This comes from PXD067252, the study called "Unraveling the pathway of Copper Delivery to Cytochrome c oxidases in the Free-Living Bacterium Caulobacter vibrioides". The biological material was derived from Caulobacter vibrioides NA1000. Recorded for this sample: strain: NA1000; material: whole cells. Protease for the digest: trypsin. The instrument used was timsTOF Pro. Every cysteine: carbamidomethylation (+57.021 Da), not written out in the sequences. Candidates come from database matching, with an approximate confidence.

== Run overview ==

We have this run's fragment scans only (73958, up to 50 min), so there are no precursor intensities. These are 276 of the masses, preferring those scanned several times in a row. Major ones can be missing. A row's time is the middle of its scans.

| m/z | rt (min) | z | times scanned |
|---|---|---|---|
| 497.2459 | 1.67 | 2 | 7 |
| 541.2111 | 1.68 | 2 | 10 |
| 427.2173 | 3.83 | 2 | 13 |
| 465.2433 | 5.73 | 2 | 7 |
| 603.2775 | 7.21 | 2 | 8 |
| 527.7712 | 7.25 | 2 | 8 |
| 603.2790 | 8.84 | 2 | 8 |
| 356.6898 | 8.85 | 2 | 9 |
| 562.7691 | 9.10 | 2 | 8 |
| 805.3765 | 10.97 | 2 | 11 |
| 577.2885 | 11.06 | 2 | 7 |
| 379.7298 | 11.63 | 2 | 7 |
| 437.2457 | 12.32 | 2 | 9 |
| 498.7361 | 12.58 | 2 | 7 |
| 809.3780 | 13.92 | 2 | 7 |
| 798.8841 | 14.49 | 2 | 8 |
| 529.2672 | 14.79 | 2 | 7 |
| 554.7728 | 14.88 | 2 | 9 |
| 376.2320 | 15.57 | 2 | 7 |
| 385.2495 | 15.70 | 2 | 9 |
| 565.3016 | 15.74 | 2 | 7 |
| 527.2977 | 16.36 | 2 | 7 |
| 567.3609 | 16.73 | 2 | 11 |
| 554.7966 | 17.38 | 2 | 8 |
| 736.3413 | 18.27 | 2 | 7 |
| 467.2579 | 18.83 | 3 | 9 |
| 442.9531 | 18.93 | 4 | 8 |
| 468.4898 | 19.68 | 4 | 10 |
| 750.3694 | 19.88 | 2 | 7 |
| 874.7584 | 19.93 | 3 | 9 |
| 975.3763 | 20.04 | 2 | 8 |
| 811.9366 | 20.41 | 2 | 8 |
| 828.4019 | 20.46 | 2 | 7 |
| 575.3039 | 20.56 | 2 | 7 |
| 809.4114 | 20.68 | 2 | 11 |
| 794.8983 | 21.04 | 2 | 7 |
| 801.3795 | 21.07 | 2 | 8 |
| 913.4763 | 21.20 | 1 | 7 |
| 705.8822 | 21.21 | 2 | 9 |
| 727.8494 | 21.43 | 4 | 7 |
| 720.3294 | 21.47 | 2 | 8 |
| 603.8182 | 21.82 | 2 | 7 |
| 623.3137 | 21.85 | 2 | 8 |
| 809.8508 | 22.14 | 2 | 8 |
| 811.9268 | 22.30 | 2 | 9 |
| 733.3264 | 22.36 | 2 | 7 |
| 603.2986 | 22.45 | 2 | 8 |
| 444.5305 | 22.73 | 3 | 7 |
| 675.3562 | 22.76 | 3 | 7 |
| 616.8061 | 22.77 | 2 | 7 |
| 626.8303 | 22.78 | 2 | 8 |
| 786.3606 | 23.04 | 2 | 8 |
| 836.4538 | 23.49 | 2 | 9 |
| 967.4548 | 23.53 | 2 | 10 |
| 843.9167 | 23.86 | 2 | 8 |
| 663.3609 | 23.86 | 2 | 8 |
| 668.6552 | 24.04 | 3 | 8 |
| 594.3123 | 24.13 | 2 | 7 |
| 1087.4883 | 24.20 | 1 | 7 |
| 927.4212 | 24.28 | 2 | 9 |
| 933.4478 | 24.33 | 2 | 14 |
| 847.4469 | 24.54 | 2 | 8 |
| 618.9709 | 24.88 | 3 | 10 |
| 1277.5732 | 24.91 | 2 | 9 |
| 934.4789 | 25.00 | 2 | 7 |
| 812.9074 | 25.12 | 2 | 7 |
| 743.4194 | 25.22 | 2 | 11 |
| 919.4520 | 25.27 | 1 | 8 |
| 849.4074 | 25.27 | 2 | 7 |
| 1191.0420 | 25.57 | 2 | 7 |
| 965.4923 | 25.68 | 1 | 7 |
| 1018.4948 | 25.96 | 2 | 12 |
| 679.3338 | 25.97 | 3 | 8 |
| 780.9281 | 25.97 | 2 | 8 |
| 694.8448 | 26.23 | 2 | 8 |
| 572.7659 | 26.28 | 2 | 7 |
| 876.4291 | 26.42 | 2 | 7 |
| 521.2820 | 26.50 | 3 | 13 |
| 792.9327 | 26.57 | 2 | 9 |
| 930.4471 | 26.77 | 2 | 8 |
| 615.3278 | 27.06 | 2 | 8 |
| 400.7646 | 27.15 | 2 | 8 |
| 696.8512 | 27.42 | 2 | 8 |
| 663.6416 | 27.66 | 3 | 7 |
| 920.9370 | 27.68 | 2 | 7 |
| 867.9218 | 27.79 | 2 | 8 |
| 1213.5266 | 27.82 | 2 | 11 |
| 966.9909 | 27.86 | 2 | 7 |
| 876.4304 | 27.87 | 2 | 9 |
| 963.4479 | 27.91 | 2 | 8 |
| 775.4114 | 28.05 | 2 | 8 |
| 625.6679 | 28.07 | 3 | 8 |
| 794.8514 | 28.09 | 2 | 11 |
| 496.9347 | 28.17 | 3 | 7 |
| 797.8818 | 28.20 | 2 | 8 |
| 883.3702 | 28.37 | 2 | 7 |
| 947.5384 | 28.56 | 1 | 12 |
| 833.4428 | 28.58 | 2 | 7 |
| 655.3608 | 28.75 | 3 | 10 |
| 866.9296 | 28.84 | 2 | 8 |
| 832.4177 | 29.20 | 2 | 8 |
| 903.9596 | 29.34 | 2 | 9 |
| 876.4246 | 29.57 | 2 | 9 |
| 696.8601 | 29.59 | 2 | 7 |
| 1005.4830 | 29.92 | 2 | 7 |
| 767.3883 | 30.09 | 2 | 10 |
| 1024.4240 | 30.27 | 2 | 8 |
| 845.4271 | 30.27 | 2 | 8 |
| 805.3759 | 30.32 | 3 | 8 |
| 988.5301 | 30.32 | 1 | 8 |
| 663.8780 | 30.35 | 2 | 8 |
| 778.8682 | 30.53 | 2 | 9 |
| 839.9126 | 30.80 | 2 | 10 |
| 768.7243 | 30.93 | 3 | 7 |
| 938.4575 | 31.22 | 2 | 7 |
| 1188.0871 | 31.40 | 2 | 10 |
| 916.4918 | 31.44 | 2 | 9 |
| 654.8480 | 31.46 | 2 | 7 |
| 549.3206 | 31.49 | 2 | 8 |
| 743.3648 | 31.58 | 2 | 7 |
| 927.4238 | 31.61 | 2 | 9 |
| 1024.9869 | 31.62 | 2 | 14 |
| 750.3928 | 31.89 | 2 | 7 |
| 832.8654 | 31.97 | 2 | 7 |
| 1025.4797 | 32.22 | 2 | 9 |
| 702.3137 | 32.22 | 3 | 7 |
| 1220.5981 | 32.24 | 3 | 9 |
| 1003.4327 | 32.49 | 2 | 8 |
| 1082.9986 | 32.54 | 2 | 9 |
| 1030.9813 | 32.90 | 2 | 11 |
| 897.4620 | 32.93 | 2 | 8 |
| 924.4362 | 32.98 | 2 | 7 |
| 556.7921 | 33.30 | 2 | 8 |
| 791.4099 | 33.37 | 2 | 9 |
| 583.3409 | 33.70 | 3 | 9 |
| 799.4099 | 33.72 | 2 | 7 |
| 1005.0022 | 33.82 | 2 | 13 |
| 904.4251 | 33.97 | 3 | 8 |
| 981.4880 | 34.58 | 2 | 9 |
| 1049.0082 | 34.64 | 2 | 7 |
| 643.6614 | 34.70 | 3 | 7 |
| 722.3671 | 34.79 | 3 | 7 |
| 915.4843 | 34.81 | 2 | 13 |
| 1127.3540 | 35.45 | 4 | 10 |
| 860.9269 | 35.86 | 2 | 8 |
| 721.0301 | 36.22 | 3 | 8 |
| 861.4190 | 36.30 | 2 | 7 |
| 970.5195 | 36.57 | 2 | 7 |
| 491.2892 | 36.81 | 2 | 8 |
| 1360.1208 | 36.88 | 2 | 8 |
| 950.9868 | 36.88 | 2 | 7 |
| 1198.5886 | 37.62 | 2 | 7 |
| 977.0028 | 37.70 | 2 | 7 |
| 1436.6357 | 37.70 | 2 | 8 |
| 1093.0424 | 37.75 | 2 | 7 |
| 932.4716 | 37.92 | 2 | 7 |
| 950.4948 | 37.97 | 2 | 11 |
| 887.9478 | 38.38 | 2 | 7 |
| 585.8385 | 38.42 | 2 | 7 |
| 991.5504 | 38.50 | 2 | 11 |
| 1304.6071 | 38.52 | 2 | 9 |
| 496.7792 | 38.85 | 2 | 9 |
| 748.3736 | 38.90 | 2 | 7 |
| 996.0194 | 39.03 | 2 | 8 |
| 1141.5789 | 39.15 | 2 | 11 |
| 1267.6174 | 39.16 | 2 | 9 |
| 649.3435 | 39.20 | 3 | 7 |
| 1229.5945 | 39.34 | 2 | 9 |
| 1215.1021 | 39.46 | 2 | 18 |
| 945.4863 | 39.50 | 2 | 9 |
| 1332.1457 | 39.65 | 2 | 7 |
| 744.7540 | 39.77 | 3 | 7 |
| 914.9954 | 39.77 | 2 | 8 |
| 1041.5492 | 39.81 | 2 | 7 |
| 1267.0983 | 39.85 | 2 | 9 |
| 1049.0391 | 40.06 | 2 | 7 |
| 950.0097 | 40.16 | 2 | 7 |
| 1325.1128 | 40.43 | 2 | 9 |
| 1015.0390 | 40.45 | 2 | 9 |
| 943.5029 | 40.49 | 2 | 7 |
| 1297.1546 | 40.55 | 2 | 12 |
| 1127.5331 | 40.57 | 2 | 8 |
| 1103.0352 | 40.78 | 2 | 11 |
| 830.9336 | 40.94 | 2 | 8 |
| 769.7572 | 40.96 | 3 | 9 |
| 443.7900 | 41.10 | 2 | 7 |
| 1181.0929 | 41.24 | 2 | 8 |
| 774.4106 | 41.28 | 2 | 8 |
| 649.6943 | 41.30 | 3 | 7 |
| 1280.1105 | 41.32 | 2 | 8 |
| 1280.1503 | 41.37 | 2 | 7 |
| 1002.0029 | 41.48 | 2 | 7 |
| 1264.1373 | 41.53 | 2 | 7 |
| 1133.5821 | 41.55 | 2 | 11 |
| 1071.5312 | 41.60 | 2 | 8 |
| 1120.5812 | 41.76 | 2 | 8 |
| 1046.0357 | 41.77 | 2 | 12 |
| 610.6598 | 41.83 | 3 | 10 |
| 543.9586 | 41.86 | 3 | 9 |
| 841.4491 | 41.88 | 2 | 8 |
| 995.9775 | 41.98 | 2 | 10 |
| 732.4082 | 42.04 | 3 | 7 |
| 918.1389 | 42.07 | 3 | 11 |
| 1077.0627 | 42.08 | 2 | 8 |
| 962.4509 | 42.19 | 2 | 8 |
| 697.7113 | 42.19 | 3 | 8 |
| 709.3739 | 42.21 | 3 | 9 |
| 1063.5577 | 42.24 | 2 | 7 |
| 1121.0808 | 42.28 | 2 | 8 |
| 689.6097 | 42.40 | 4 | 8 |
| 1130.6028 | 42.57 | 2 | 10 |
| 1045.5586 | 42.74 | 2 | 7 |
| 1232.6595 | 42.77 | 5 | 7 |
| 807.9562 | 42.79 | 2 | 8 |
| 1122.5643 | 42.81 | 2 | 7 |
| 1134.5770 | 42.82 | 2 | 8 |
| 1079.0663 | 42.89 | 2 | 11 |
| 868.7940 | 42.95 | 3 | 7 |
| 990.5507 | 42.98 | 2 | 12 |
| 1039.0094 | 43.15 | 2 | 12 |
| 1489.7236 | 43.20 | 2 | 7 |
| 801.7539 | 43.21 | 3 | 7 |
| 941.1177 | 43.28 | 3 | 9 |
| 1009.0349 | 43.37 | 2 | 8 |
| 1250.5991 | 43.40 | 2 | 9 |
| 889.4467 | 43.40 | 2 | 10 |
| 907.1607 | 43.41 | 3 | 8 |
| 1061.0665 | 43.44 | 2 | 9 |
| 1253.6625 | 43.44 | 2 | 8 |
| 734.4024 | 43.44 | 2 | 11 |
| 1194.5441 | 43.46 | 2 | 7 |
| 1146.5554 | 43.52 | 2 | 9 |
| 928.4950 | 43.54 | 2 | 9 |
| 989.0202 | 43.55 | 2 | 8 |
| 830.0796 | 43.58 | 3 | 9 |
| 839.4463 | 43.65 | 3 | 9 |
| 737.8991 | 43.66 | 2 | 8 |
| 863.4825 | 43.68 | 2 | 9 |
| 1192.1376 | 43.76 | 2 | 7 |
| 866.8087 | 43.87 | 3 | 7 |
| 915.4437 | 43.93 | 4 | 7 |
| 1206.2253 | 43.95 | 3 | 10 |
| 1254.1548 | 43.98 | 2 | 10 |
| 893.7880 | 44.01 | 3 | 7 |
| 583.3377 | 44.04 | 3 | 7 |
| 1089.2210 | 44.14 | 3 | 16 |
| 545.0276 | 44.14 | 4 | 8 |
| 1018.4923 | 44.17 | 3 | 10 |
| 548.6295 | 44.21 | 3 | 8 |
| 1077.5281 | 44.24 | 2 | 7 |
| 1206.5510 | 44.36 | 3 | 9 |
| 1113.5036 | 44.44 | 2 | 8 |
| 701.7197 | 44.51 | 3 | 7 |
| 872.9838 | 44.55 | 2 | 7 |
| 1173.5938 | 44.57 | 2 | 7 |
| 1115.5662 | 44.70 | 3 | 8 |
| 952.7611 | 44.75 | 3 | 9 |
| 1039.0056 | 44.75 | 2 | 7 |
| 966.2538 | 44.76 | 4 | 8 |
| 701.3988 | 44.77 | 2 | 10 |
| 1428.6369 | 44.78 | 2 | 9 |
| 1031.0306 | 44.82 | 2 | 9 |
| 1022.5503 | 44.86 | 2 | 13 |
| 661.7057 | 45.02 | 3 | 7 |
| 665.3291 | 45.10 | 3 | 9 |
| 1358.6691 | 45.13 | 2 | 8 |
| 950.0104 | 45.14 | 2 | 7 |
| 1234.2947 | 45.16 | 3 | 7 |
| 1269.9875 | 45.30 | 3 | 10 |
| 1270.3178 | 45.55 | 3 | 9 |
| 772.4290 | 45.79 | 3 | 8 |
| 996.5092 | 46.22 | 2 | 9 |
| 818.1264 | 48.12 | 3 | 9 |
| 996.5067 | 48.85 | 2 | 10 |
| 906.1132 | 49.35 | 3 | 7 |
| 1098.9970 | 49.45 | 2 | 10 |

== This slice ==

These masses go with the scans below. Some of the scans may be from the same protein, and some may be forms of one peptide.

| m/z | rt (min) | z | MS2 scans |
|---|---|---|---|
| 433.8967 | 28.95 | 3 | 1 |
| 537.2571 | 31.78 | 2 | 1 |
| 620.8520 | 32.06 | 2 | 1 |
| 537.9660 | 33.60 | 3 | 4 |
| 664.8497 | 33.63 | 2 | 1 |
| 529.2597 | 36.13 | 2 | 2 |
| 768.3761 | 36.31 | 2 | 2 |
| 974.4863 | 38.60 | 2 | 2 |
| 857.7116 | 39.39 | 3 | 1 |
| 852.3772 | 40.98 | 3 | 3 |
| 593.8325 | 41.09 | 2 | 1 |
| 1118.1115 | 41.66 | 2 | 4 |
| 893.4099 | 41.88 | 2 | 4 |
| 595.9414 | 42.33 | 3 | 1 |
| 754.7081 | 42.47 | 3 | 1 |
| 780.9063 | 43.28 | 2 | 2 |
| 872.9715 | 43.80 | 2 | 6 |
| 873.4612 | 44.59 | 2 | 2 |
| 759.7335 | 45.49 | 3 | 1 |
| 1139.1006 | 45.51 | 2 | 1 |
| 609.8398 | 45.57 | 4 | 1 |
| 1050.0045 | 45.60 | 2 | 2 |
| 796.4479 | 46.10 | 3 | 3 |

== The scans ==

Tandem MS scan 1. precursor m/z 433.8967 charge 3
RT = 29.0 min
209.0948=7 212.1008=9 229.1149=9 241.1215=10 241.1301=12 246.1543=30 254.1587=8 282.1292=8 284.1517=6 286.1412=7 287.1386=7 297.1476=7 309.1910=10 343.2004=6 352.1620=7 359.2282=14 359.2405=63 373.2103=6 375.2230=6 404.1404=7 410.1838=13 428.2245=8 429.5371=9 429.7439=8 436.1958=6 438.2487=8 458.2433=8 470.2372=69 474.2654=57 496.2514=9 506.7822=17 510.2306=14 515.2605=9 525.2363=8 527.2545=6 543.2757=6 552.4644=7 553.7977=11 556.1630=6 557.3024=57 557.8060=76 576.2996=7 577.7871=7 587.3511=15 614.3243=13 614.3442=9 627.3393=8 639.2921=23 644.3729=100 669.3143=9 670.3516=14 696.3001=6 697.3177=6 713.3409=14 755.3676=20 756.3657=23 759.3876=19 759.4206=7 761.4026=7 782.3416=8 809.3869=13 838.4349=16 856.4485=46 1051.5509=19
Fragment ions: 246.15 is y2 +AR, 359.24 is y3 +I, 474.27 is y4 +D, 587.35 is y5 +L, 644.37 is y6 +G, 759.39 is y7 +N[+0.9840], 856.45 is y8 +P, 506.78 is y9++ +R, 557.30 is y10++ +T, 713.34 is b6, 627.34 is y6-NH3, 838.43 is y8-H2O, 639.29 is b5-NH3, 696.30 is b6-NH3, 809.39 is b7-NH3, 428.22 is precursor-NH3+++, 254.16 is internal RP, 286.14 is internal N[+0.9840]GL, 470.24 is internal TRPN[+0.9840], 557.81 is y10++ isotope
Peptide: WTRPN[+0.9840]GLDIAR
Assignment confidence: very strong, 98%

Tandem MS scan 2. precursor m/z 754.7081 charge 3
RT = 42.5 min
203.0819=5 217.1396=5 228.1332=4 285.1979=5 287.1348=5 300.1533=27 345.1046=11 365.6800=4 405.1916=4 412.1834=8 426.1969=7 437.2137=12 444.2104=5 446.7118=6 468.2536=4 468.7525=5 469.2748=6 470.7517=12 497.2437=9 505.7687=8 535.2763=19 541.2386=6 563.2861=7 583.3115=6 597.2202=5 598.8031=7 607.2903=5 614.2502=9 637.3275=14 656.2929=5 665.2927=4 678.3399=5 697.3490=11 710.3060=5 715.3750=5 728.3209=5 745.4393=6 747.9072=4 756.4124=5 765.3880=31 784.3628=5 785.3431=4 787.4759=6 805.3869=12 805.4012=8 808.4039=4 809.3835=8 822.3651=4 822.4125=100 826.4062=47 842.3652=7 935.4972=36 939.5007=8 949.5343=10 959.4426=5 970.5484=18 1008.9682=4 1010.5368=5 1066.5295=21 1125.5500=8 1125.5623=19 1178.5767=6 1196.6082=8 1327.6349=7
Fragment ions: 437.21 is y3 +FDR, 637.33 is y5 +TV, 765.39 is y6 +Q, 822.41 is y7 +G, 935.50 is y8 +I, 468.25 is y8++, 1066.53 is y9 +M, 469.27 is b6, 583.31 is b7 +N, 697.35 is b8 +N, 826.41 is b9 +Q[+0.9840], 939.50 is b10 +L, 1010.54 is b11 +A, 1125.55 is b12 +D, 1196.61 is b13 +A, 1327.63 is b14 +M, 805.39 is y7-NH3, 808.40 is b9-H2O, 809.38 is b9-NH3, 1178.58 is b13-H2O, 287.13 is internal GQT, 300.15 is internal LAD, 468.75 is y8++ isotope
Peptide: VIAGGANNQ[+0.9840]LADAMIGQTVFDR
Assignment confidence: weak, 40%
Other possibilities: VIAGGAN[+0.9840]NQLADAMIGQTVFDR (very weak, 30%); VIAGGANN[+0.9840]QLADAMIGQTVFDR (very weak, 30%)

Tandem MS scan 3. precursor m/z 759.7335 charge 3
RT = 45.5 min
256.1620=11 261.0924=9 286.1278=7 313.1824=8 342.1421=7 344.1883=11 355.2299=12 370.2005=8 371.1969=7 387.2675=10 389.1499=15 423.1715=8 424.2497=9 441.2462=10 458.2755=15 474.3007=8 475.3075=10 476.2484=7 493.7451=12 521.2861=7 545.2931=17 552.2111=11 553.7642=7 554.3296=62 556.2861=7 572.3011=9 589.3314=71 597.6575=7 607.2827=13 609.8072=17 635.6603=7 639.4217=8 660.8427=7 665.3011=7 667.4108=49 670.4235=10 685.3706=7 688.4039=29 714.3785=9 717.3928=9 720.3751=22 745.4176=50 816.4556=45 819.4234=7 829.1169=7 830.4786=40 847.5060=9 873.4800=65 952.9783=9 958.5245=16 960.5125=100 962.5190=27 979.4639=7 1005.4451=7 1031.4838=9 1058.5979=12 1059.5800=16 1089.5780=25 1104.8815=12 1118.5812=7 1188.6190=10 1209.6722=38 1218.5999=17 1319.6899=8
Fragment ions: 387.27 is y3 +VIR, 474.30 is y4 +S, 589.33 is y5 +D, 688.40 is y6 +V, 745.42 is y7 +G, 816.46 is y8 +A, 873.48 is y9 +G, 960.51 is y10 +S, 1059.58 is y11 +V, 1188.62 is y12 +E, 256.16 is b3 +LAA, 355.23 is b4 +V, 554.33 is b6 +QA, 667.41 is b7 +L, 830.48 is b8 +Y, 958.52 is b9 +Q, 1089.58 is b10 +M, 1218.60 is b11 +E, 572.30 is y5-NH3, 521.29 is y11-H2O++, 952.98 is y18-H2O++, 639.42 is a7, 389.15 is internal QME, 423.17 is internal YQM, 476.25 is internal QALY, 552.21 is internal YQME
Peptide: LAAVQALYQMEVSGAGVDSVIR
Assignment confidence: very strong, 99%

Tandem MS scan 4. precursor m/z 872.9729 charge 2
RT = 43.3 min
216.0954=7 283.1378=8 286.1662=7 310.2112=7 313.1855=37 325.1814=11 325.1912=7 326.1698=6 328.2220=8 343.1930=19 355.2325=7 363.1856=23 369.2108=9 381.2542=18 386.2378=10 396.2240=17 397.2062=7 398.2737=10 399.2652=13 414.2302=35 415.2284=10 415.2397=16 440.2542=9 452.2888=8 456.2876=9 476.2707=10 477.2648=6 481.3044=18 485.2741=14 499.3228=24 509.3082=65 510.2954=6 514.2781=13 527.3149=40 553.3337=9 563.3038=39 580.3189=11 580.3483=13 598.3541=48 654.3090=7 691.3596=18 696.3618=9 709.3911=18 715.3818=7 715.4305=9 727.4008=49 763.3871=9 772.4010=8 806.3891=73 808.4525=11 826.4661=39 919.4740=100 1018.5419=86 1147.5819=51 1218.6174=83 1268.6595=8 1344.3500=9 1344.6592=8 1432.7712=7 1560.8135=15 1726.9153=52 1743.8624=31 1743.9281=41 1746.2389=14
Fragment ions: 363.19 is y3 +SEK, 476.27 is y4 +I, 563.30 is y5 +S, 691.36 is y6 +Q, 806.39 is y7 +D, 919.47 is y8 +I, 1018.54 is y9 +V, 1147.58 is y10 +E, 1218.62 is y11 +A, 1560.81 is y14 +QTL, 313.19 is b3 +LAQ, 414.23 is b4 +T, 527.31 is b5 +L, 598.35 is b6 +A, 727.40 is b7 +E, 826.47 is b8 +V, 772.40 is y14-NH3++, 396.22 is b4-H2O, 397.21 is b4-NH3, 509.31 is b5-H2O, 510.30 is b5-NH3, 580.35 is b6-H2O, 709.39 is b7-H2O, 808.45 is b8-H2O, 386.24 is a4, 499.32 is a5, 216.10 is internal QS
Peptide: LAQTLAEVIDQSISEK
Assignment confidence: very strong, 99%

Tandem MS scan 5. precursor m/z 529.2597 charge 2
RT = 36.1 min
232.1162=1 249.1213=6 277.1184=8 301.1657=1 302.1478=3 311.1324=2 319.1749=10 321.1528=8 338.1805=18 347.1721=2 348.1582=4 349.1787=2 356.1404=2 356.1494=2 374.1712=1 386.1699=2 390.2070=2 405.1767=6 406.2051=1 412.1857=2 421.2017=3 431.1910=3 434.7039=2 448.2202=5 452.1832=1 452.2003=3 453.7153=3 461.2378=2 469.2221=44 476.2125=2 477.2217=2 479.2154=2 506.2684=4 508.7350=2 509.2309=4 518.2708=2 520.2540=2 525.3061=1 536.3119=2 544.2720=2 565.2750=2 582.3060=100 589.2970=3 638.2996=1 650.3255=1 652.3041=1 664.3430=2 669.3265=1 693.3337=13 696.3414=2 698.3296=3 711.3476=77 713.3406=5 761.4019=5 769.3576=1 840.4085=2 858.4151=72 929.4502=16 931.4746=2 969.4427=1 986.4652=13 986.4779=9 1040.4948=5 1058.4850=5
Fragment ions: 338.18 is y2 +YR, 469.22 is y3 +M, 582.31 is y4 +L, 711.35 is y5 +E, 858.42 is y6 +F, 929.45 is y7 +A, 986.48 is y8 +G, 347.17 is b4, 476.21 is b5 +E, 589.30 is b6 +L, 321.15 is y2-NH3, 452.20 is y3-NH3, 565.28 is y4-NH3, 693.33 is y5-H2O, 840.41 is y6-H2O, 421.20 is y6-NH3++, 969.44 is y8-NH3, 319.17 is a4, 448.22 is a5, 520.25 is precursor-H2O++, 249.12 is internal FE-CO, 277.12 is internal FE, 374.17 is internal ELM, 405.18 is internal GAFE, 461.24 is internal AFEL
Peptide: AGAFELMYR
Assignment confidence: very strong, 99%

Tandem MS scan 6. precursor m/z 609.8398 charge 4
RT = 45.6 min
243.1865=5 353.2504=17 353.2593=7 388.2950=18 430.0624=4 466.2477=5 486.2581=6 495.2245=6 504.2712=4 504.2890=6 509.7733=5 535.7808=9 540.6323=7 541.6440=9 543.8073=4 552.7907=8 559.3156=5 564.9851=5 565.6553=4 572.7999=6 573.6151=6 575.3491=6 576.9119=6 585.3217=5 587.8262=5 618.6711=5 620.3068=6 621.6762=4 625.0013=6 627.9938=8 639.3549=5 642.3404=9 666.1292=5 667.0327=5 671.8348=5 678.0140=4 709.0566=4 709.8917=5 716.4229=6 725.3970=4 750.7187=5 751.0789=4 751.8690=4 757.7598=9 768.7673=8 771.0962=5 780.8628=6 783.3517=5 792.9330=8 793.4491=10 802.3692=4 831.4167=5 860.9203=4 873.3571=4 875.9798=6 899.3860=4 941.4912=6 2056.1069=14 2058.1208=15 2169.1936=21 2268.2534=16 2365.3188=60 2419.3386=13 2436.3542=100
Fragment ions: 388.30 is y3 +LKK, 716.42 is y7, 725.40 is y13++, 540.63 is y15+++ +GL, 667.03 is y18+++ +HLE, 2056.11 is y19 +G, 2169.19 is y20 +L, 2268.25 is y21 +V, 2365.32 is y22 +P, 621.68 is b18+++, 2436.35 is precursor, 504.29 is internal PVLGH
Peptide: APVLGHLEGLNHVFVHAAADLKK
Assignment confidence: strong, 90%

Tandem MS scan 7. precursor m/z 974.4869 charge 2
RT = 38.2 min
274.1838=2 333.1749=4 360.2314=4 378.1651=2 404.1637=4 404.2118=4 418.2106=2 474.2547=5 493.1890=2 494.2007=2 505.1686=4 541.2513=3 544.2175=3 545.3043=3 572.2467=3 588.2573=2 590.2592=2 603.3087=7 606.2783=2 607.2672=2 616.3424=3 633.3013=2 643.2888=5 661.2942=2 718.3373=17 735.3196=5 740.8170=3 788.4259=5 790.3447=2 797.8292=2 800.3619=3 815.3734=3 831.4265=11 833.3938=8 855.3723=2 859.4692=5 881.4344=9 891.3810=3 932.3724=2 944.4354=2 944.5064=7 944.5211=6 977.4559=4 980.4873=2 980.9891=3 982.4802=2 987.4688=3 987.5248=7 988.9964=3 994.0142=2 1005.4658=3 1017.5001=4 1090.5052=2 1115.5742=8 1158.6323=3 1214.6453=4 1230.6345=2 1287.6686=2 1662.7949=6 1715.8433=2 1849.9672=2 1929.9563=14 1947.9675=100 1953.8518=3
Fragment ions: 333.17 is y3 +ADK, 404.21 is y4 +A, 603.31 is y6 +QA, 718.34 is y7 +D, 831.43 is y8 +I, 944.51 is y9 +L, 1158.63 is y11 +TL, 1287.67 is y12 +E, 1662.79 is y16, 881.43 is y17++ +V, 590.26 is b6, 661.29 is b7 +A, 790.34 is b8 +E, 891.38 is b9 +T, 1230.63 is b12 +LLI, 572.25 is b6-H2O, 643.29 is b7-H2O, 633.30 is a7, 1947.97 is precursor
Peptide: VSVCGSAETLLIDQAAADK
Assignment confidence: very strong, 99%
Probable co-eluting peptide: TFEDLEVQQAATAADLAR, 2+, precursor 974.98. Ions: 378.17 is b3, 493.19 is b4, 545.30 is y5, 606.28 is b5, 616.34 is y6, 735.32 is b6, 788.43 is y8, 987.52 is y10, 1090.51 is b9, 1115.57 is y11, 1214.65 is y12

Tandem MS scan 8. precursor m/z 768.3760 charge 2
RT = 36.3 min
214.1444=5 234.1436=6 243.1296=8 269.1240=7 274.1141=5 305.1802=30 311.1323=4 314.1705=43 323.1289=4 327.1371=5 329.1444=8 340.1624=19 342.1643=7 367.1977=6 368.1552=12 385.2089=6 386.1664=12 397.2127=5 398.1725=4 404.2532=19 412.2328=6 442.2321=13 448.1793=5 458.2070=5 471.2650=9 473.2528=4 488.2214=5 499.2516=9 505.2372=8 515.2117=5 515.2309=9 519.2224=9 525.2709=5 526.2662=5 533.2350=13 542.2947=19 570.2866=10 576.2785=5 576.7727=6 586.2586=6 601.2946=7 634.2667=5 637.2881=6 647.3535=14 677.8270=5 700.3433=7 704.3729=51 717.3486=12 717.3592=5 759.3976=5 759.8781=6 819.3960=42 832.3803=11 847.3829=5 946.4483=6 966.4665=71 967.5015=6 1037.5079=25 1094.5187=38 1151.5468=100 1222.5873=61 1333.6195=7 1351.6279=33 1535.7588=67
Fragment ions: 234.14 is y2 +SK, 305.18 is y3 +A, 404.25 is y4 +V, 647.35 is y6 +GW, 704.37 is y7 +G, 819.40 is y8 +D, 966.47 is y9 +F, 1037.51 is y10 +A, 1094.52 is y11 +G, 1151.55 is y12 +G, 576.28 is y12++, 1222.59 is y13 +A, 1351.63 is y14 +E, 314.17 is b3 +ALE, 385.21 is b4 +A, 442.23 is b5 +G, 499.25 is b6 +G, 570.29 is b7 +A, 717.36 is b8 +F, 832.38 is b9 +D, 1333.62 is y14-H2O, 367.20 is b4-H2O, 542.29 is a7, 759.88 is precursor-NH3++, 1535.76 is precursor
Peptide: ALEAGGAFDGGWVASK
Assignment confidence: very strong, 99%

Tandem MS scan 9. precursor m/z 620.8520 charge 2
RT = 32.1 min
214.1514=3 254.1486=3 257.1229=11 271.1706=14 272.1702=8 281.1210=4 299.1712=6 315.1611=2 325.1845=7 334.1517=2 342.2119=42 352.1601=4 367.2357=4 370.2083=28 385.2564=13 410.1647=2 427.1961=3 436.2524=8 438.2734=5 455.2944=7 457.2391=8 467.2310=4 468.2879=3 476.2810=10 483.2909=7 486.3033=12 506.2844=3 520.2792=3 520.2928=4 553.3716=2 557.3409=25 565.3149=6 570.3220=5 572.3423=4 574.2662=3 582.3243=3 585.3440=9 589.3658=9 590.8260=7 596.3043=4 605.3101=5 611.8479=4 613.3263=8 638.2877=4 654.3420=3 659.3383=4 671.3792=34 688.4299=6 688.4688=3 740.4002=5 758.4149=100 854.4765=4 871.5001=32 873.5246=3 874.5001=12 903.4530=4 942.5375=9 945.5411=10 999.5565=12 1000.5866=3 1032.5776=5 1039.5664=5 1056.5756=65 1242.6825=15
Fragment ions: 272.17 is y2 +PR, 385.26 is y3 +L, 486.30 is y4 +T, 557.34 is y5 +A, 671.38 is y6 +N, 758.41 is y7 +S, 871.50 is y8 +I, 436.25 is y8++, 942.54 is y9 +A, 999.56 is y10 +G, 1056.58 is y11 +G, 299.17 is b4, 370.21 is b5 +A, 483.29 is b6 +I, 570.32 is b7 +S, 468.29 is y4-H2O, 740.40 is y7-H2O, 854.48 is y8-NH3, 520.28 is y11-NH3++, 214.15 is a3, 342.21 is a5, 455.29 is a6, 611.85 is precursor-H2O++
Peptide: ALGGAISNATLPR
Assignment confidence: very strong, 99%

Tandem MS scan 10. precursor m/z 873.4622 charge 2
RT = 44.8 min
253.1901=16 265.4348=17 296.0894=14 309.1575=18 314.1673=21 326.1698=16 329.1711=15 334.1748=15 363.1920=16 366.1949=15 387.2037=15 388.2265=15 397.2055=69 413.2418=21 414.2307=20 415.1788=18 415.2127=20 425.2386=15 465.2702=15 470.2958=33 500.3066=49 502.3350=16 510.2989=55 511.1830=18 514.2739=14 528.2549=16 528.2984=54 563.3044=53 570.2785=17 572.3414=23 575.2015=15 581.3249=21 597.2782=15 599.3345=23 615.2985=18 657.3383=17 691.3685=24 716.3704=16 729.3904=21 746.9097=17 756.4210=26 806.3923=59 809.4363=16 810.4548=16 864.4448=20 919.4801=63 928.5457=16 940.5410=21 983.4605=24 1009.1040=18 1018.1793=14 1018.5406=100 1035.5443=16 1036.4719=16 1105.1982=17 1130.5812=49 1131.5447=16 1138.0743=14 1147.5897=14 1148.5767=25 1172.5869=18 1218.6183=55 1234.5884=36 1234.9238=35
Against scan 4, the neutral mass is about 0.98 Da heavier. Shared peaks include scan 4's y3, y5, y6, y7, y8, y9, y10 and y11. Moved by the same mass: that scan's b3 to 314.17, b4 to 415.21, b5 to 528.30, b6 to 599.33.
Fragment ions: 363.19 is y3 +SEK, 563.30 is y5 +SI, 691.37 is y6 +Q, 806.39 is y7 +D, 919.48 is y8 +I, 1018.54 is y9 +V, 1147.59 is y10 +E, 1218.62 is y11 +A, 314.17 is b3 +LAQ[+0.9840], 415.21 is b4 +T, 528.30 is b5 +L, 599.33 is b6 +A, 940.54 is b9 +EVI, 657.34 is y12-H2O++, 397.21 is b4-H2O, 510.30 is b5-H2O, 581.32 is b6-H2O, 809.44 is b8-H2O, 500.31 is a5, 864.44 is precursor-H2O++, 413.24 is internal LAEV
Peptide: LAQ[+0.9840]TLAEVIDQSISEK
Assignment confidence: strong, 95%

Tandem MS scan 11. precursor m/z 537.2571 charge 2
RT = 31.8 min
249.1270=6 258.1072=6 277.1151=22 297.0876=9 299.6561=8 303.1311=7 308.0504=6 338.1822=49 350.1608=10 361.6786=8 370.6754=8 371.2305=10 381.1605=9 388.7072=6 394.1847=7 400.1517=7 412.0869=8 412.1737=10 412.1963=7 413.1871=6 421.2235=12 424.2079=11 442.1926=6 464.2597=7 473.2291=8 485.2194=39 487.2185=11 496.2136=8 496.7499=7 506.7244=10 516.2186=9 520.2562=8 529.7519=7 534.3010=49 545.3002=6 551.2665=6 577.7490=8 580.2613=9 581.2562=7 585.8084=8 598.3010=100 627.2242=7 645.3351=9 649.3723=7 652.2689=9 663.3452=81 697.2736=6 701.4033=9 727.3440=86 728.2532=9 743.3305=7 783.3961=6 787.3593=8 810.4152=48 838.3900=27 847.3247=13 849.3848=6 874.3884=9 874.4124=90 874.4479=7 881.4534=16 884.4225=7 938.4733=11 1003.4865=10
Relative to scan 5, the neutral mass is about 15.99 Da heavier. Shared peaks include scan 5's y2. Shifted by that mass: that scan's y3 to 485.22, y4 to 598.30, y5 to 727.34, y6 to 874.41.
Fragment ions: 338.18 is y2 +YR, 485.22 is y3 +M[+15.9949], 598.30 is y4 +L, 299.66 is y4++, 727.34 is y5 +E, 874.41 is y6 +F, 473.23 is y7++ +A, 534.30 is y4-CH4SO, 663.35 is y5-CH4SO, 810.42 is y6-CH4SO, 881.45 is y7-CH4SO, 938.47 is y8-CH4SO
Peptide: AGAFELM[+15.9949]YR
Assignment confidence: very strong, 99%

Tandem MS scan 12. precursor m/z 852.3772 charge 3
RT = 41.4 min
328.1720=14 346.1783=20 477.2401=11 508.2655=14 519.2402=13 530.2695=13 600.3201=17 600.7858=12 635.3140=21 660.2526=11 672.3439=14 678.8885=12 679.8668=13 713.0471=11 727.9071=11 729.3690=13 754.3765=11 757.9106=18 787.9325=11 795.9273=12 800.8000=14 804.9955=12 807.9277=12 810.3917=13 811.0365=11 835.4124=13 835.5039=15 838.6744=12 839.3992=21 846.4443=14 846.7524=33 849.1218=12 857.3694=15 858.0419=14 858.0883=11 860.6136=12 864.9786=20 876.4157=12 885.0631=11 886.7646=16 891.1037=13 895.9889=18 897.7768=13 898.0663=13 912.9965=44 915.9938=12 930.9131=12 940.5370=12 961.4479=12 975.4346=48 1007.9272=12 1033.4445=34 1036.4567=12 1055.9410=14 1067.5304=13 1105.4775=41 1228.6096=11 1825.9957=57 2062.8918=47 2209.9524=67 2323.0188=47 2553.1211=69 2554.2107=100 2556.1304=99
Fragment ions: 930.91 is y16++, 2062.89 is y18 +DS, 2209.95 is y19 +F, 1105.48 is y19++, 2323.02 is y20 +L, 346.18 is b3 +MTL, 328.17 is b3-H2O, 1036.46 is b9-H2O
Peptide: MTLFDSPDFEGHEGVHAFFDEK
Assignment confidence: weak, 60%
Other possibilities: none of these (weak, 40%)

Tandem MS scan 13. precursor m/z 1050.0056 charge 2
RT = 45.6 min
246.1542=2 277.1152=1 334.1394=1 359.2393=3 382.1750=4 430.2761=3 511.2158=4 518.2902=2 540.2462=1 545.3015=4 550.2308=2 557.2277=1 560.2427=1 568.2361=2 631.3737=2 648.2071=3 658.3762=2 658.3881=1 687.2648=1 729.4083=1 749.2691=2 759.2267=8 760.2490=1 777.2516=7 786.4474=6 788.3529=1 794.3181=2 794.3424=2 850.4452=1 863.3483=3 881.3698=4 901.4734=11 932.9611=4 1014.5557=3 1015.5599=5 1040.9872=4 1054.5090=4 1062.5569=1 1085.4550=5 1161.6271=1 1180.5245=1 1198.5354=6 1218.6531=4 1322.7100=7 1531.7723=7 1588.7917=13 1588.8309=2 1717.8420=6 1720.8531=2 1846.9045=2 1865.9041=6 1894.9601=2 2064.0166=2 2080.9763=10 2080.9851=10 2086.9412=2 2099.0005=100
Fragment ions: 246.15 is y2 +AR, 359.24 is y3 +I, 430.28 is y4 +A, 545.30 is y5 +D, 658.39 is y6 +L, 786.45 is y8 +GA, 901.47 is y9 +N[+0.9840], 1014.56 is y10 +I, 1161.63 is y11 +F, 1218.65 is y12 +G, 1531.77 is y15 +PES, 1588.79 is y16 +G, 1717.84 is y17 +E, 932.96 is y18++ +F, 382.18 is b3 +SFF, 511.22 is b4 +E, 568.24 is b5 +G, 794.34 is b7 +PE, 881.37 is b8 +S, 1085.46 is b10 +GF, 1198.54 is b11 +I, 1846.90 is y18-H2O, 550.23 is b5-H2O, 863.35 is b8-H2O, 1180.52 is b11-H2O, 540.25 is a5, 1040.99 is precursor-H2O++, 2099.00 is precursor, 334.14 is internal FEG
Peptide: SFFEGPESGFIN[+0.9840]GALDAIAR
Assignment confidence: very strong, 99%

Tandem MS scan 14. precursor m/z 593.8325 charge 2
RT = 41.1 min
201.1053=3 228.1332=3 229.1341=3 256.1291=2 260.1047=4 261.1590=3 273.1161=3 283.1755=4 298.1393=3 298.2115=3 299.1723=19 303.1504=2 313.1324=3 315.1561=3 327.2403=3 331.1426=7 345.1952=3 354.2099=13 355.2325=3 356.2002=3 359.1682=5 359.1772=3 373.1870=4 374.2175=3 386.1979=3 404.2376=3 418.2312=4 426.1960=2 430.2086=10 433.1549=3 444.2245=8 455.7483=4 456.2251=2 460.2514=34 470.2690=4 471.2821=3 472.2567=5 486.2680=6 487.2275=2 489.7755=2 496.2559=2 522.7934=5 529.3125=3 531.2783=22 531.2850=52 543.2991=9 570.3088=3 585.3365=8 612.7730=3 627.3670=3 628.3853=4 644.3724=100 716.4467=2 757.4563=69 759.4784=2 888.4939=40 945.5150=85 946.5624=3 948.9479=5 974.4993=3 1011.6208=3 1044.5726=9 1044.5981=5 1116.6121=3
Fragment ions: 460.25 is y4, 531.29 is y5 +A, 644.37 is y6 +L, 757.46 is y7 +I, 888.49 is y8 +M, 945.52 is y9 +G, 1044.60 is y10 +V, 522.79 is y10++, 299.17 is b4, 430.21 is b5 +M, 543.30 is b6 +I, 273.12 is y2-NH3, 386.20 is y3-NH3, 228.13 is internal AVG, 298.21 is internal ILA, 355.23 is internal ILAG, 359.18 is internal AVGM
Peptide: AAVGMILAGLDR
Assignment confidence: very strong, 99%

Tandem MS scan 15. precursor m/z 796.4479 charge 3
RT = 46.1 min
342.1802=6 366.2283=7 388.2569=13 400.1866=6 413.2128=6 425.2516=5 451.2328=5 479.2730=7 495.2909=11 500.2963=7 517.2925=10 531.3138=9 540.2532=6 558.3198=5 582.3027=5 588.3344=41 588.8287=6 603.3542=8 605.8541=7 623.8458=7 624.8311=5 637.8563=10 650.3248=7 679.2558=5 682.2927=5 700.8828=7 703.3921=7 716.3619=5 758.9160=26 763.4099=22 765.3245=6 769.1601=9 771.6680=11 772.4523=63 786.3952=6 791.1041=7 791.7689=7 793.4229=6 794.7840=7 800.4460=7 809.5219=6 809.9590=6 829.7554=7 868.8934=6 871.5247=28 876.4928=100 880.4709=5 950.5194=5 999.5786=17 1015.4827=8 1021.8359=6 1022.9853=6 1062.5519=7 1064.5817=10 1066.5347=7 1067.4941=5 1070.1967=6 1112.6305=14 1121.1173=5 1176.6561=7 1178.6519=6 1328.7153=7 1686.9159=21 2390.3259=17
Fragment ions: 388.26 is y4, 517.29 is y5 +E, 588.33 is y6 +A, 772.45 is y8 +AL, 871.52 is y9 +V, 999.58 is y10 +Q, 500.30 is y10++, 650.32 is b7, 763.41 is b8 +L, 876.49 is b9 +I, 495.29 is b10++ +I, 637.86 is b13++ +ADV, 758.92 is b15++ +NQ, 1686.92 is b17 +VA, 1121.12 is b23++, 413.21 is internal NQVA
Peptide: LHAAGAELIIADVNQVALAEVAAK
Assignment confidence: very strong, 99%

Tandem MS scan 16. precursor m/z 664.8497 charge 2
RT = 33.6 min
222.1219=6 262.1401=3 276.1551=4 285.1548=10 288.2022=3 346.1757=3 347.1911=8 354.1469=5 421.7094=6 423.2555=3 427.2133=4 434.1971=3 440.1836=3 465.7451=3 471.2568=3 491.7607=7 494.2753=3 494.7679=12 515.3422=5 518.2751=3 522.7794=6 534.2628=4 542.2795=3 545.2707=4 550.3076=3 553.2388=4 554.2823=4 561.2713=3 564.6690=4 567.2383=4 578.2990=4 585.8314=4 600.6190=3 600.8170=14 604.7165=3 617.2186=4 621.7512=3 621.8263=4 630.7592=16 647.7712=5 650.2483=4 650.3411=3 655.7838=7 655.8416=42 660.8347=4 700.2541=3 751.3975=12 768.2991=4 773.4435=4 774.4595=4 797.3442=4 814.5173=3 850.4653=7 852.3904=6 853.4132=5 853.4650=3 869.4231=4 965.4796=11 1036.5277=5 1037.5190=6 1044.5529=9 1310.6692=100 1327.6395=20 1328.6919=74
Fragment ions: 276.16 is y2 +EK, 347.19 is y3 +A, 751.40 is y7, 850.47 is y8 +V, 494.28 is y9++ +H, 1044.55 is y10 +G, 522.78 is y10++, 600.82 is y12++ +GV, 285.15 is b3 +QGV, 578.30 is b6 +GHV, 869.42 is b9 +GAY, 491.76 is b10++ +L, 561.27 is b6-NH3, 852.39 is b9-NH3, 965.48 is b10-NH3, 1036.53 is b11-NH3, 518.28 is b11-H2O++, 550.31 is a6, 655.84 is precursor-H2O++, 1328.69 is precursor
Peptide: QGVGHVGAYLAEK
Assignment confidence: very strong, 99%

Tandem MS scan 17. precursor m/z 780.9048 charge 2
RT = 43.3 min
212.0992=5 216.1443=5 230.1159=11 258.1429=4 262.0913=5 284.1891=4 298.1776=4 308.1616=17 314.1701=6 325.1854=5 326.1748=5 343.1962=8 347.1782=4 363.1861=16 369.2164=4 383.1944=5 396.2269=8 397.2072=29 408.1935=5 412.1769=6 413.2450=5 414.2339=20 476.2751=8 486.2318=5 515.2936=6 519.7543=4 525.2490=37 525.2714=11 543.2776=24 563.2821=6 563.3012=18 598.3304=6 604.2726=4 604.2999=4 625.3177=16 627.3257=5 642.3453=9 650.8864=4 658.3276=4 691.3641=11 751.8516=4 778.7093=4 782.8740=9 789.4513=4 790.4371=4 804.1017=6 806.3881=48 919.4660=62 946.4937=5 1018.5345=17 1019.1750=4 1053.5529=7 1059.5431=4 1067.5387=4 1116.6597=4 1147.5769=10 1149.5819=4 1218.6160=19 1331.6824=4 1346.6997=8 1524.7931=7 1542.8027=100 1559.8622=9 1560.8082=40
Against scan 4, the neutral mass is about 184.14 Da lighter. Recurring here: that scan's y4, y5, y6, y7, y8, y9, y10 and y11. Moved by the same mass: scan 4's b7 to 543.28 (b5 here), b8 to 642.35 (b6 here).
Fragment ions: 363.19 is y3 +SEK, 476.28 is y4 +I, 563.30 is y5 +S, 691.36 is y6 +Q, 806.39 is y7 +D, 919.47 is y8 +I, 1018.53 is y9 +V, 1147.58 is y10 +E, 1218.62 is y11 +A, 1331.68 is y12 +L, 230.12 is b2 +QT, 343.20 is b3 +L, 414.23 is b4 +A, 543.28 is b5 +E, 642.35 is b6 +V, 258.14 is y2-H2O, 212.10 is b2-H2O, 325.19 is b3-H2O, 326.17 is b3-NH3, 396.23 is b4-H2O, 397.21 is b4-NH3, 525.27 is b5-H2O, 625.32 is b6-NH3, 1067.54 is b10-H2O, 1560.81 is precursor, 314.17 is internal LAE
Peptide: QTLAEVIDQSISEK
Assignment confidence: very strong, 99%

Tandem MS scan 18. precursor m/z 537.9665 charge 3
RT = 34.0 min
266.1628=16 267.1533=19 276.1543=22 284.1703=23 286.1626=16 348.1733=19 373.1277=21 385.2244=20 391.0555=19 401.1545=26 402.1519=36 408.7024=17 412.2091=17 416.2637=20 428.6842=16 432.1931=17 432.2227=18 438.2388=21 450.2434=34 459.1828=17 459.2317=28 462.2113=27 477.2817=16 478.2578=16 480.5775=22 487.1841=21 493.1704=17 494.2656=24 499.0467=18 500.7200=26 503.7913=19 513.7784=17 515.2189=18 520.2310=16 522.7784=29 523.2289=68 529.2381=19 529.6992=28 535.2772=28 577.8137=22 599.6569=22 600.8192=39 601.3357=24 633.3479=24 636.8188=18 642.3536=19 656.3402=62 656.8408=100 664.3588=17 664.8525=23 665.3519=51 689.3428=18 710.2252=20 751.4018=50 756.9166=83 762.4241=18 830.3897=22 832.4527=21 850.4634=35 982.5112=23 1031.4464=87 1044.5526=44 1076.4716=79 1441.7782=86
Relative to scan 16, this peptide measures about 283.19 Da heavier. Recurring here: that scan's y2, y7, y8, y9++, y10, y10++ and y12++. Moved by the same mass, divided by the ion's charge: scan 16's b10++ to 633.35 (b13++ here).
Fragment ions: 276.15 is y2 +EK, 751.40 is y7, 850.46 is y8 +V, 494.27 is y9++ +H, 1044.55 is y10 +G, 522.78 is y10++, 600.82 is y12++ +GV, 664.85 is y13++ +Q, 1441.78 is y14 +I, 756.92 is y15++ +A, 762.42 is b8, 633.35 is b13++, 832.45 is y8-H2O, 513.78 is y10-H2O++, 656.34 is y13-NH3++
Peptide: VAIQGVGHVGAYLAEK
Assignment confidence: very strong, 99%

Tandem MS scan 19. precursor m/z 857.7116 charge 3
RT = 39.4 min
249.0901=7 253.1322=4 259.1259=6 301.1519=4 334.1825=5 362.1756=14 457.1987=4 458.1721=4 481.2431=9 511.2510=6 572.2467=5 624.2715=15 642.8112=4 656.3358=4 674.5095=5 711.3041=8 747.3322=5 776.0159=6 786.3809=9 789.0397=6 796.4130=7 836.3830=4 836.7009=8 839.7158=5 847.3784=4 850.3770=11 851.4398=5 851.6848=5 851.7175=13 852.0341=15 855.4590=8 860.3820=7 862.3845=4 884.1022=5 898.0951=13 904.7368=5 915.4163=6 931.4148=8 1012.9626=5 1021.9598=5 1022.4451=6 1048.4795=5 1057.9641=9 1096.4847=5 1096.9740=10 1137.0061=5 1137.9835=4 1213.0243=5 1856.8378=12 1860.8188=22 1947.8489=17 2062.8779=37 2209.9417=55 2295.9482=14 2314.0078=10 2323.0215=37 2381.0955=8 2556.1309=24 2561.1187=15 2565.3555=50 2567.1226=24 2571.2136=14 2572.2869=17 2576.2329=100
Fragment ions: 1860.82 is y16, 1947.85 is y17 +S, 2062.88 is y18 +D, 2209.94 is y19 +F, 2323.02 is y20 +L, 249.09 is b2 +M[+15.9949]T, 362.18 is b3 +L, 624.27 is b5 +FD, 711.30 is b6 +S, 2295.95 is b20, 1213.02 is b21++ +E, 259.13 is y2-NH3, 1096.48 is y19-H2O++, 1096.97 is y19-NH3++, 334.18 is a3, 851.72 is precursor-H2O+++, 852.03 is precursor-NH3+++
Peptide: M[+15.9949]TLFDSPDFEGHEGVHAFFDEK
Assignment confidence: strong, 90%

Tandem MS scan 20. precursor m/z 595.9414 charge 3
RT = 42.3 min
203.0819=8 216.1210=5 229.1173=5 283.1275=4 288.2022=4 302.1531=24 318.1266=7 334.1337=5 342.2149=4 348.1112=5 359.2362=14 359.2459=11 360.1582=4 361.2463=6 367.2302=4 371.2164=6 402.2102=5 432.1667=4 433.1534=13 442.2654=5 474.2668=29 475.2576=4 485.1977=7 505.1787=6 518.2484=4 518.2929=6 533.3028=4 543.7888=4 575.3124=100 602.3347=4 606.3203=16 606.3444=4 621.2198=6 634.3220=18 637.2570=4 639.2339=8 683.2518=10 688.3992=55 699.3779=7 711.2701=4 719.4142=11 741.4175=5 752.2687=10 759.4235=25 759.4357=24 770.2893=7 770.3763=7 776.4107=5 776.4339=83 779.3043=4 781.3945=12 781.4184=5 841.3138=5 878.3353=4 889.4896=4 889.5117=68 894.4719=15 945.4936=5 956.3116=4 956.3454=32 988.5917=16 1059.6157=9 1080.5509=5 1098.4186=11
Fragment ions: 288.20 is y2 +LR, 359.24 is y3 +A, 474.27 is y4 +D, 575.31 is y5 +T, 688.40 is y6 +L, 759.44 is y7 +A, 945.49 is y9 +DA, 318.13 is b2 +MW, 433.15 is b3 +D, 683.25 is b5 +YS, 770.29 is b6 +S, 841.31 is b7 +A, 956.35 is b8 +D, 1098.42 is b10 +AA, 342.21 is y3-NH3, 741.42 is y7-H2O, 371.22 is y7-H2O++, 752.27 is b6-H2O
Peptide: MWDYSSADAALTDALR
Assignment confidence: very strong, 99%
Probable co-eluting peptide: MAVLGLMNTLK, 2+, precursor 595.84. Ions: 302.15 is b3, 361.25 is y3, 719.41 is y6, 776.43 is y7, 889.51 is y8, 1059.62 is y10

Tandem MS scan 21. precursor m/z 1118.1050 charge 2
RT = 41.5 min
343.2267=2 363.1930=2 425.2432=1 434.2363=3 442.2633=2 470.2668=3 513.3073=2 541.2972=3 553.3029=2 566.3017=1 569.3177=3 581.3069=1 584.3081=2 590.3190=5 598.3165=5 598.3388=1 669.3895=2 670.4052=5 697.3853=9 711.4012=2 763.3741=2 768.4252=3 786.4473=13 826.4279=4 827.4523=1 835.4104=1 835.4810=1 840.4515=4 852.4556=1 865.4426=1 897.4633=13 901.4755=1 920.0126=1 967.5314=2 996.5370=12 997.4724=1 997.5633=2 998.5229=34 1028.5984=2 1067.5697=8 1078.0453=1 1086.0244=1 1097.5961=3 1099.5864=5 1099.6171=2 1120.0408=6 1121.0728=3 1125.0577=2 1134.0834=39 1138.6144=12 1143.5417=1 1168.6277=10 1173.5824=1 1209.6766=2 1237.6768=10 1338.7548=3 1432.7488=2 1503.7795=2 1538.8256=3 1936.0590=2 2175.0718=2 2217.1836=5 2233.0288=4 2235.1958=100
Fragment ions: 363.19 is y3 +TSR, 434.24 is y4 +A, 590.32 is y6 +GV, 786.45 is y8 +PV, 901.48 is y9 +D, 998.52 is y10 +P, 1097.60 is y11 +V, 1168.63 is y12 +A, 1338.75 is y14 +VA, 1538.83 is y16 +EA, 1936.06 is y21, 470.27 is b5, 541.30 is b6 +A, 598.32 is b7 +G, 697.39 is b8 +V, 826.43 is b9 +E, 897.46 is b10 +A, 996.54 is b11 +V, 1067.57 is b12 +A, 1138.61 is b13 +A, 1237.68 is b14 +V, 768.43 is y8-H2O, 442.26 is a5, 669.39 is a8, 1209.68 is a14, 2235.20 is precursor
Peptide: LEGVAAGVEAVAAVPDPVGVATSR
Assignment confidence: very strong, 99%

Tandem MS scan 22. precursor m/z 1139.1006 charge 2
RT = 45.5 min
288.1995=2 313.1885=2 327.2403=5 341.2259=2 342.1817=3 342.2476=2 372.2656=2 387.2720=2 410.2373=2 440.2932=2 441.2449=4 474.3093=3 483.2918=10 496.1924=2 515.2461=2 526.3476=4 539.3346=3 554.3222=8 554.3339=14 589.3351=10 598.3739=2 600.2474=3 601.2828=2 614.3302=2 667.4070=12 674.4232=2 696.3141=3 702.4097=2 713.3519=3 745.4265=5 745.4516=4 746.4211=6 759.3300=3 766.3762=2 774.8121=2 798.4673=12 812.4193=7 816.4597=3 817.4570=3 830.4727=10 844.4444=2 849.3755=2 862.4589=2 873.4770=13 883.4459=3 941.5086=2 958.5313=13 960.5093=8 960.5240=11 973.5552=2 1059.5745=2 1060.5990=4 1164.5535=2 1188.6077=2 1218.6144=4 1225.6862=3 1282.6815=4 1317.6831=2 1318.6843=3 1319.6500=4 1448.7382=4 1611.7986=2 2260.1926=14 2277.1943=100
Same neutral mass as scan 3, at another charge and at about the same time. Shared peaks include that scan's y4, y5, y7, y8, y9, y10, y11 and y12.
Fragment ions: 288.20 is y2 +IR, 387.27 is y3 +V, 474.31 is y4 +S, 589.34 is y5 +D, 745.43 is y7 +GV, 816.46 is y8 +A, 873.48 is y9 +G, 960.51 is y10 +S, 1059.57 is y11 +V, 1188.61 is y12 +E, 1319.65 is y13 +M, 483.29 is b5, 554.33 is b6 +A, 667.41 is b7 +L, 830.47 is b8 +Y, 958.53 is b9 +Q, 1218.61 is b11 +ME, 1317.68 is b12 +V, 941.51 is b9-NH3, 2277.19 is precursor, 313.19 is internal QAL, 817.46 is y8 isotope
Peptide: LAAVQALYQMEVSGAGVDSVIR
Assignment confidence: very strong, 99%

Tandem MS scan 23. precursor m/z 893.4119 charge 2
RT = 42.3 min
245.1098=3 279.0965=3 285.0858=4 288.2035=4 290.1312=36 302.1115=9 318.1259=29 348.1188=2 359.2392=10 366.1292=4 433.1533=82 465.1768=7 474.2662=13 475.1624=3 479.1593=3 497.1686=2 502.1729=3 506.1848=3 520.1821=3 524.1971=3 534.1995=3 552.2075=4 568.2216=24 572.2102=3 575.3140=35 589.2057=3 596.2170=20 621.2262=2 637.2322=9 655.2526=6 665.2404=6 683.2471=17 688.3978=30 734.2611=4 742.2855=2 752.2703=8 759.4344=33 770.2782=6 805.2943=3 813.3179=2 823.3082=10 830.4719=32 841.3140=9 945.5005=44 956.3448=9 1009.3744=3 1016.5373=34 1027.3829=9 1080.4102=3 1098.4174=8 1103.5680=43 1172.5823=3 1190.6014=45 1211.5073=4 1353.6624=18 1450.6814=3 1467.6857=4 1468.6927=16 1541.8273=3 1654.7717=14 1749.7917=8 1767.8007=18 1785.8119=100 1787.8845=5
Same neutral mass as scan 20, in a different charge state and at about the same time. The peaks in common include that scan's b10, y2, y3, y4, y5, y6, y7 and y9.
Fragment ions: 288.20 is y2 +LR, 359.24 is y3 +A, 474.27 is y4 +D, 575.31 is y5 +T, 688.40 is y6 +L, 759.43 is y7 +A, 830.47 is y8 +A, 945.50 is y9 +D, 1016.54 is y10 +A, 1103.57 is y11 +S, 1190.60 is y12 +S, 1353.66 is y13 +Y, 1468.69 is y14 +D, 1654.77 is y15 +W, 318.13 is b2 +MW, 433.15 is b3 +D, 596.22 is b4 +Y, 683.25 is b5 +S, 770.28 is b6 +S, 841.31 is b7 +A, 956.34 is b8 +D, 1027.38 is b9 +A, 1098.42 is b10 +A, 1211.51 is b11 +L, 1172.58 is y12-H2O, 1450.68 is y14-H2O, 665.24 is b5-H2O, 752.27 is b6-H2O, 823.31 is b7-H2O, 1009.37 is b9-H2O, 1080.41 is b10-H2O, 290.13 is a2, 568.22 is a4, 655.25 is a5, 742.29 is a6, 813.32 is a7, 1785.81 is precursor, 279.10 is internal DY, 302.11 is internal WD, 348.12 is internal DYS-H2O, 366.13 is internal DYS, 465.18 is internal WDY, 552.21 is internal WDYS
Peptide: MWDYSSADAALTDALR
Assignment confidence: very strong, 99%

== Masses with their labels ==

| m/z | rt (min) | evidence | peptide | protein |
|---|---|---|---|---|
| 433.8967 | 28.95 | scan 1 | WTRPN[+0.9840]GLDIAR | proA |
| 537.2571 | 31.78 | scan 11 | AGAFELM[+15.9949]YR | nusB |
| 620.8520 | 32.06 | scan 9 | ALGGAISNATLPR | Glutamate dehydrogenase/leucine dehydrogenase (A0A0H3CBC2) |
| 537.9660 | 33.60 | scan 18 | VAIQGVGHVGAYLAEK | Glutamate dehydrogenase/leucine dehydrogenase (A0A0H3CBC2) |
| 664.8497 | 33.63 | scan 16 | QGVGHVGAYLAEK | Glutamate dehydrogenase/leucine dehydrogenase (A0A0H3CBC2) |
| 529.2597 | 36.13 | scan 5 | AGAFELMYR | nusB |
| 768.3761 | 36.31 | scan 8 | ALEAGGAFDGGWVASK | Glutamate dehydrogenase/leucine dehydrogenase (A0A0H3CBC2) |
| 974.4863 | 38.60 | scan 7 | VSVCGSAETLLIDQAAADK | proA |
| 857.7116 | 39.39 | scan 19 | M[+15.9949]TLFDSPDFEGHEGVHAFFDEK | Glutamate dehydrogenase/leucine dehydrogenase (A0A0H3CBC2) |
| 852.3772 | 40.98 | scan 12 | MTLFDSPDFEGHEGVHAFFDEK (uncertain) | Glutamate dehydrogenase/leucine dehydrogenase (A0A0H3CBC2), if the peptide is right |
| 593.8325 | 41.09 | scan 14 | AAVGMILAGLDR | proA |
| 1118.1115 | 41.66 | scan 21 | LEGVAAGVEAVAAVPDPVGVATSR | proA |
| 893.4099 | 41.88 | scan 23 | MWDYSSADAALTDALR | Glutamate dehydrogenase/leucine dehydrogenase (A0A0H3CBC2) |
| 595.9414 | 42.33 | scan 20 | MWDYSSADAALTDALR | Glutamate dehydrogenase/leucine dehydrogenase (A0A0H3CBC2) |
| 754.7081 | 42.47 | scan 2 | VIAGGANNQ[+0.9840]LADAMIGQTVFDR (site uncertain) | Glutamate dehydrogenase/leucine dehydrogenase (A0A0H3CBC2) |
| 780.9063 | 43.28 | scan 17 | QTLAEVIDQSISEK | Glutamate dehydrogenase/leucine dehydrogenase (A0A0H3CBC2) |
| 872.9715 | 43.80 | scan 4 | LAQTLAEVIDQSISEK | Glutamate dehydrogenase/leucine dehydrogenase (A0A0H3CBC2) |
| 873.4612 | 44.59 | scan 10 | LAQ[+0.9840]TLAEVIDQSISEK | Glutamate dehydrogenase/leucine dehydrogenase (A0A0H3CBC2) |
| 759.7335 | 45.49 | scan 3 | LAAVQALYQMEVSGAGVDSVIR | nusB |
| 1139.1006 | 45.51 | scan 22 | LAAVQALYQMEVSGAGVDSVIR | nusB |
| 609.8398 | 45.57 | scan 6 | APVLGHLEGLNHVFVHAAADLKK | proA |
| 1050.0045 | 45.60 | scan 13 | SFFEGPESGFIN[+0.9840]GALDAIAR | nusB |
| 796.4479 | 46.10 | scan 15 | LHAAGAELIIADVNQVALAEVAAK | Glutamate dehydrogenase/leucine dehydrogenase (A0A0H3CBC2) |

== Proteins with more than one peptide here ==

- Scans 1, 6, 7, 14 and 21: 5 peptides of Gamma-glutamyl phosphate reductase (proA, Q9A2X6). These scans cover residues 72-106, 181-192, 215-237 and 250-268 of its 413 residues.
- Scans 2, 4, 8, 9, 10, 15, 16, 17, 18, 19, 20 and 23: 10 peptides of Glutamate dehydrogenase/leucine dehydrogenase (CCNA_02164, A0A0H3CBC2). These scans cover residues 1-22, 45-60, 175-214, 237-249, 254-275, 299-314 and 318-333 of its 353 residues. Scan 12 may belong here too.
- Scans 3, 5, 11, 13 and 22: 3 peptides of Transcription antitermination protein NusB (nusB, B8H535). These scans cover residues 14-35, 100-108 and 126-145 of its 149 residues.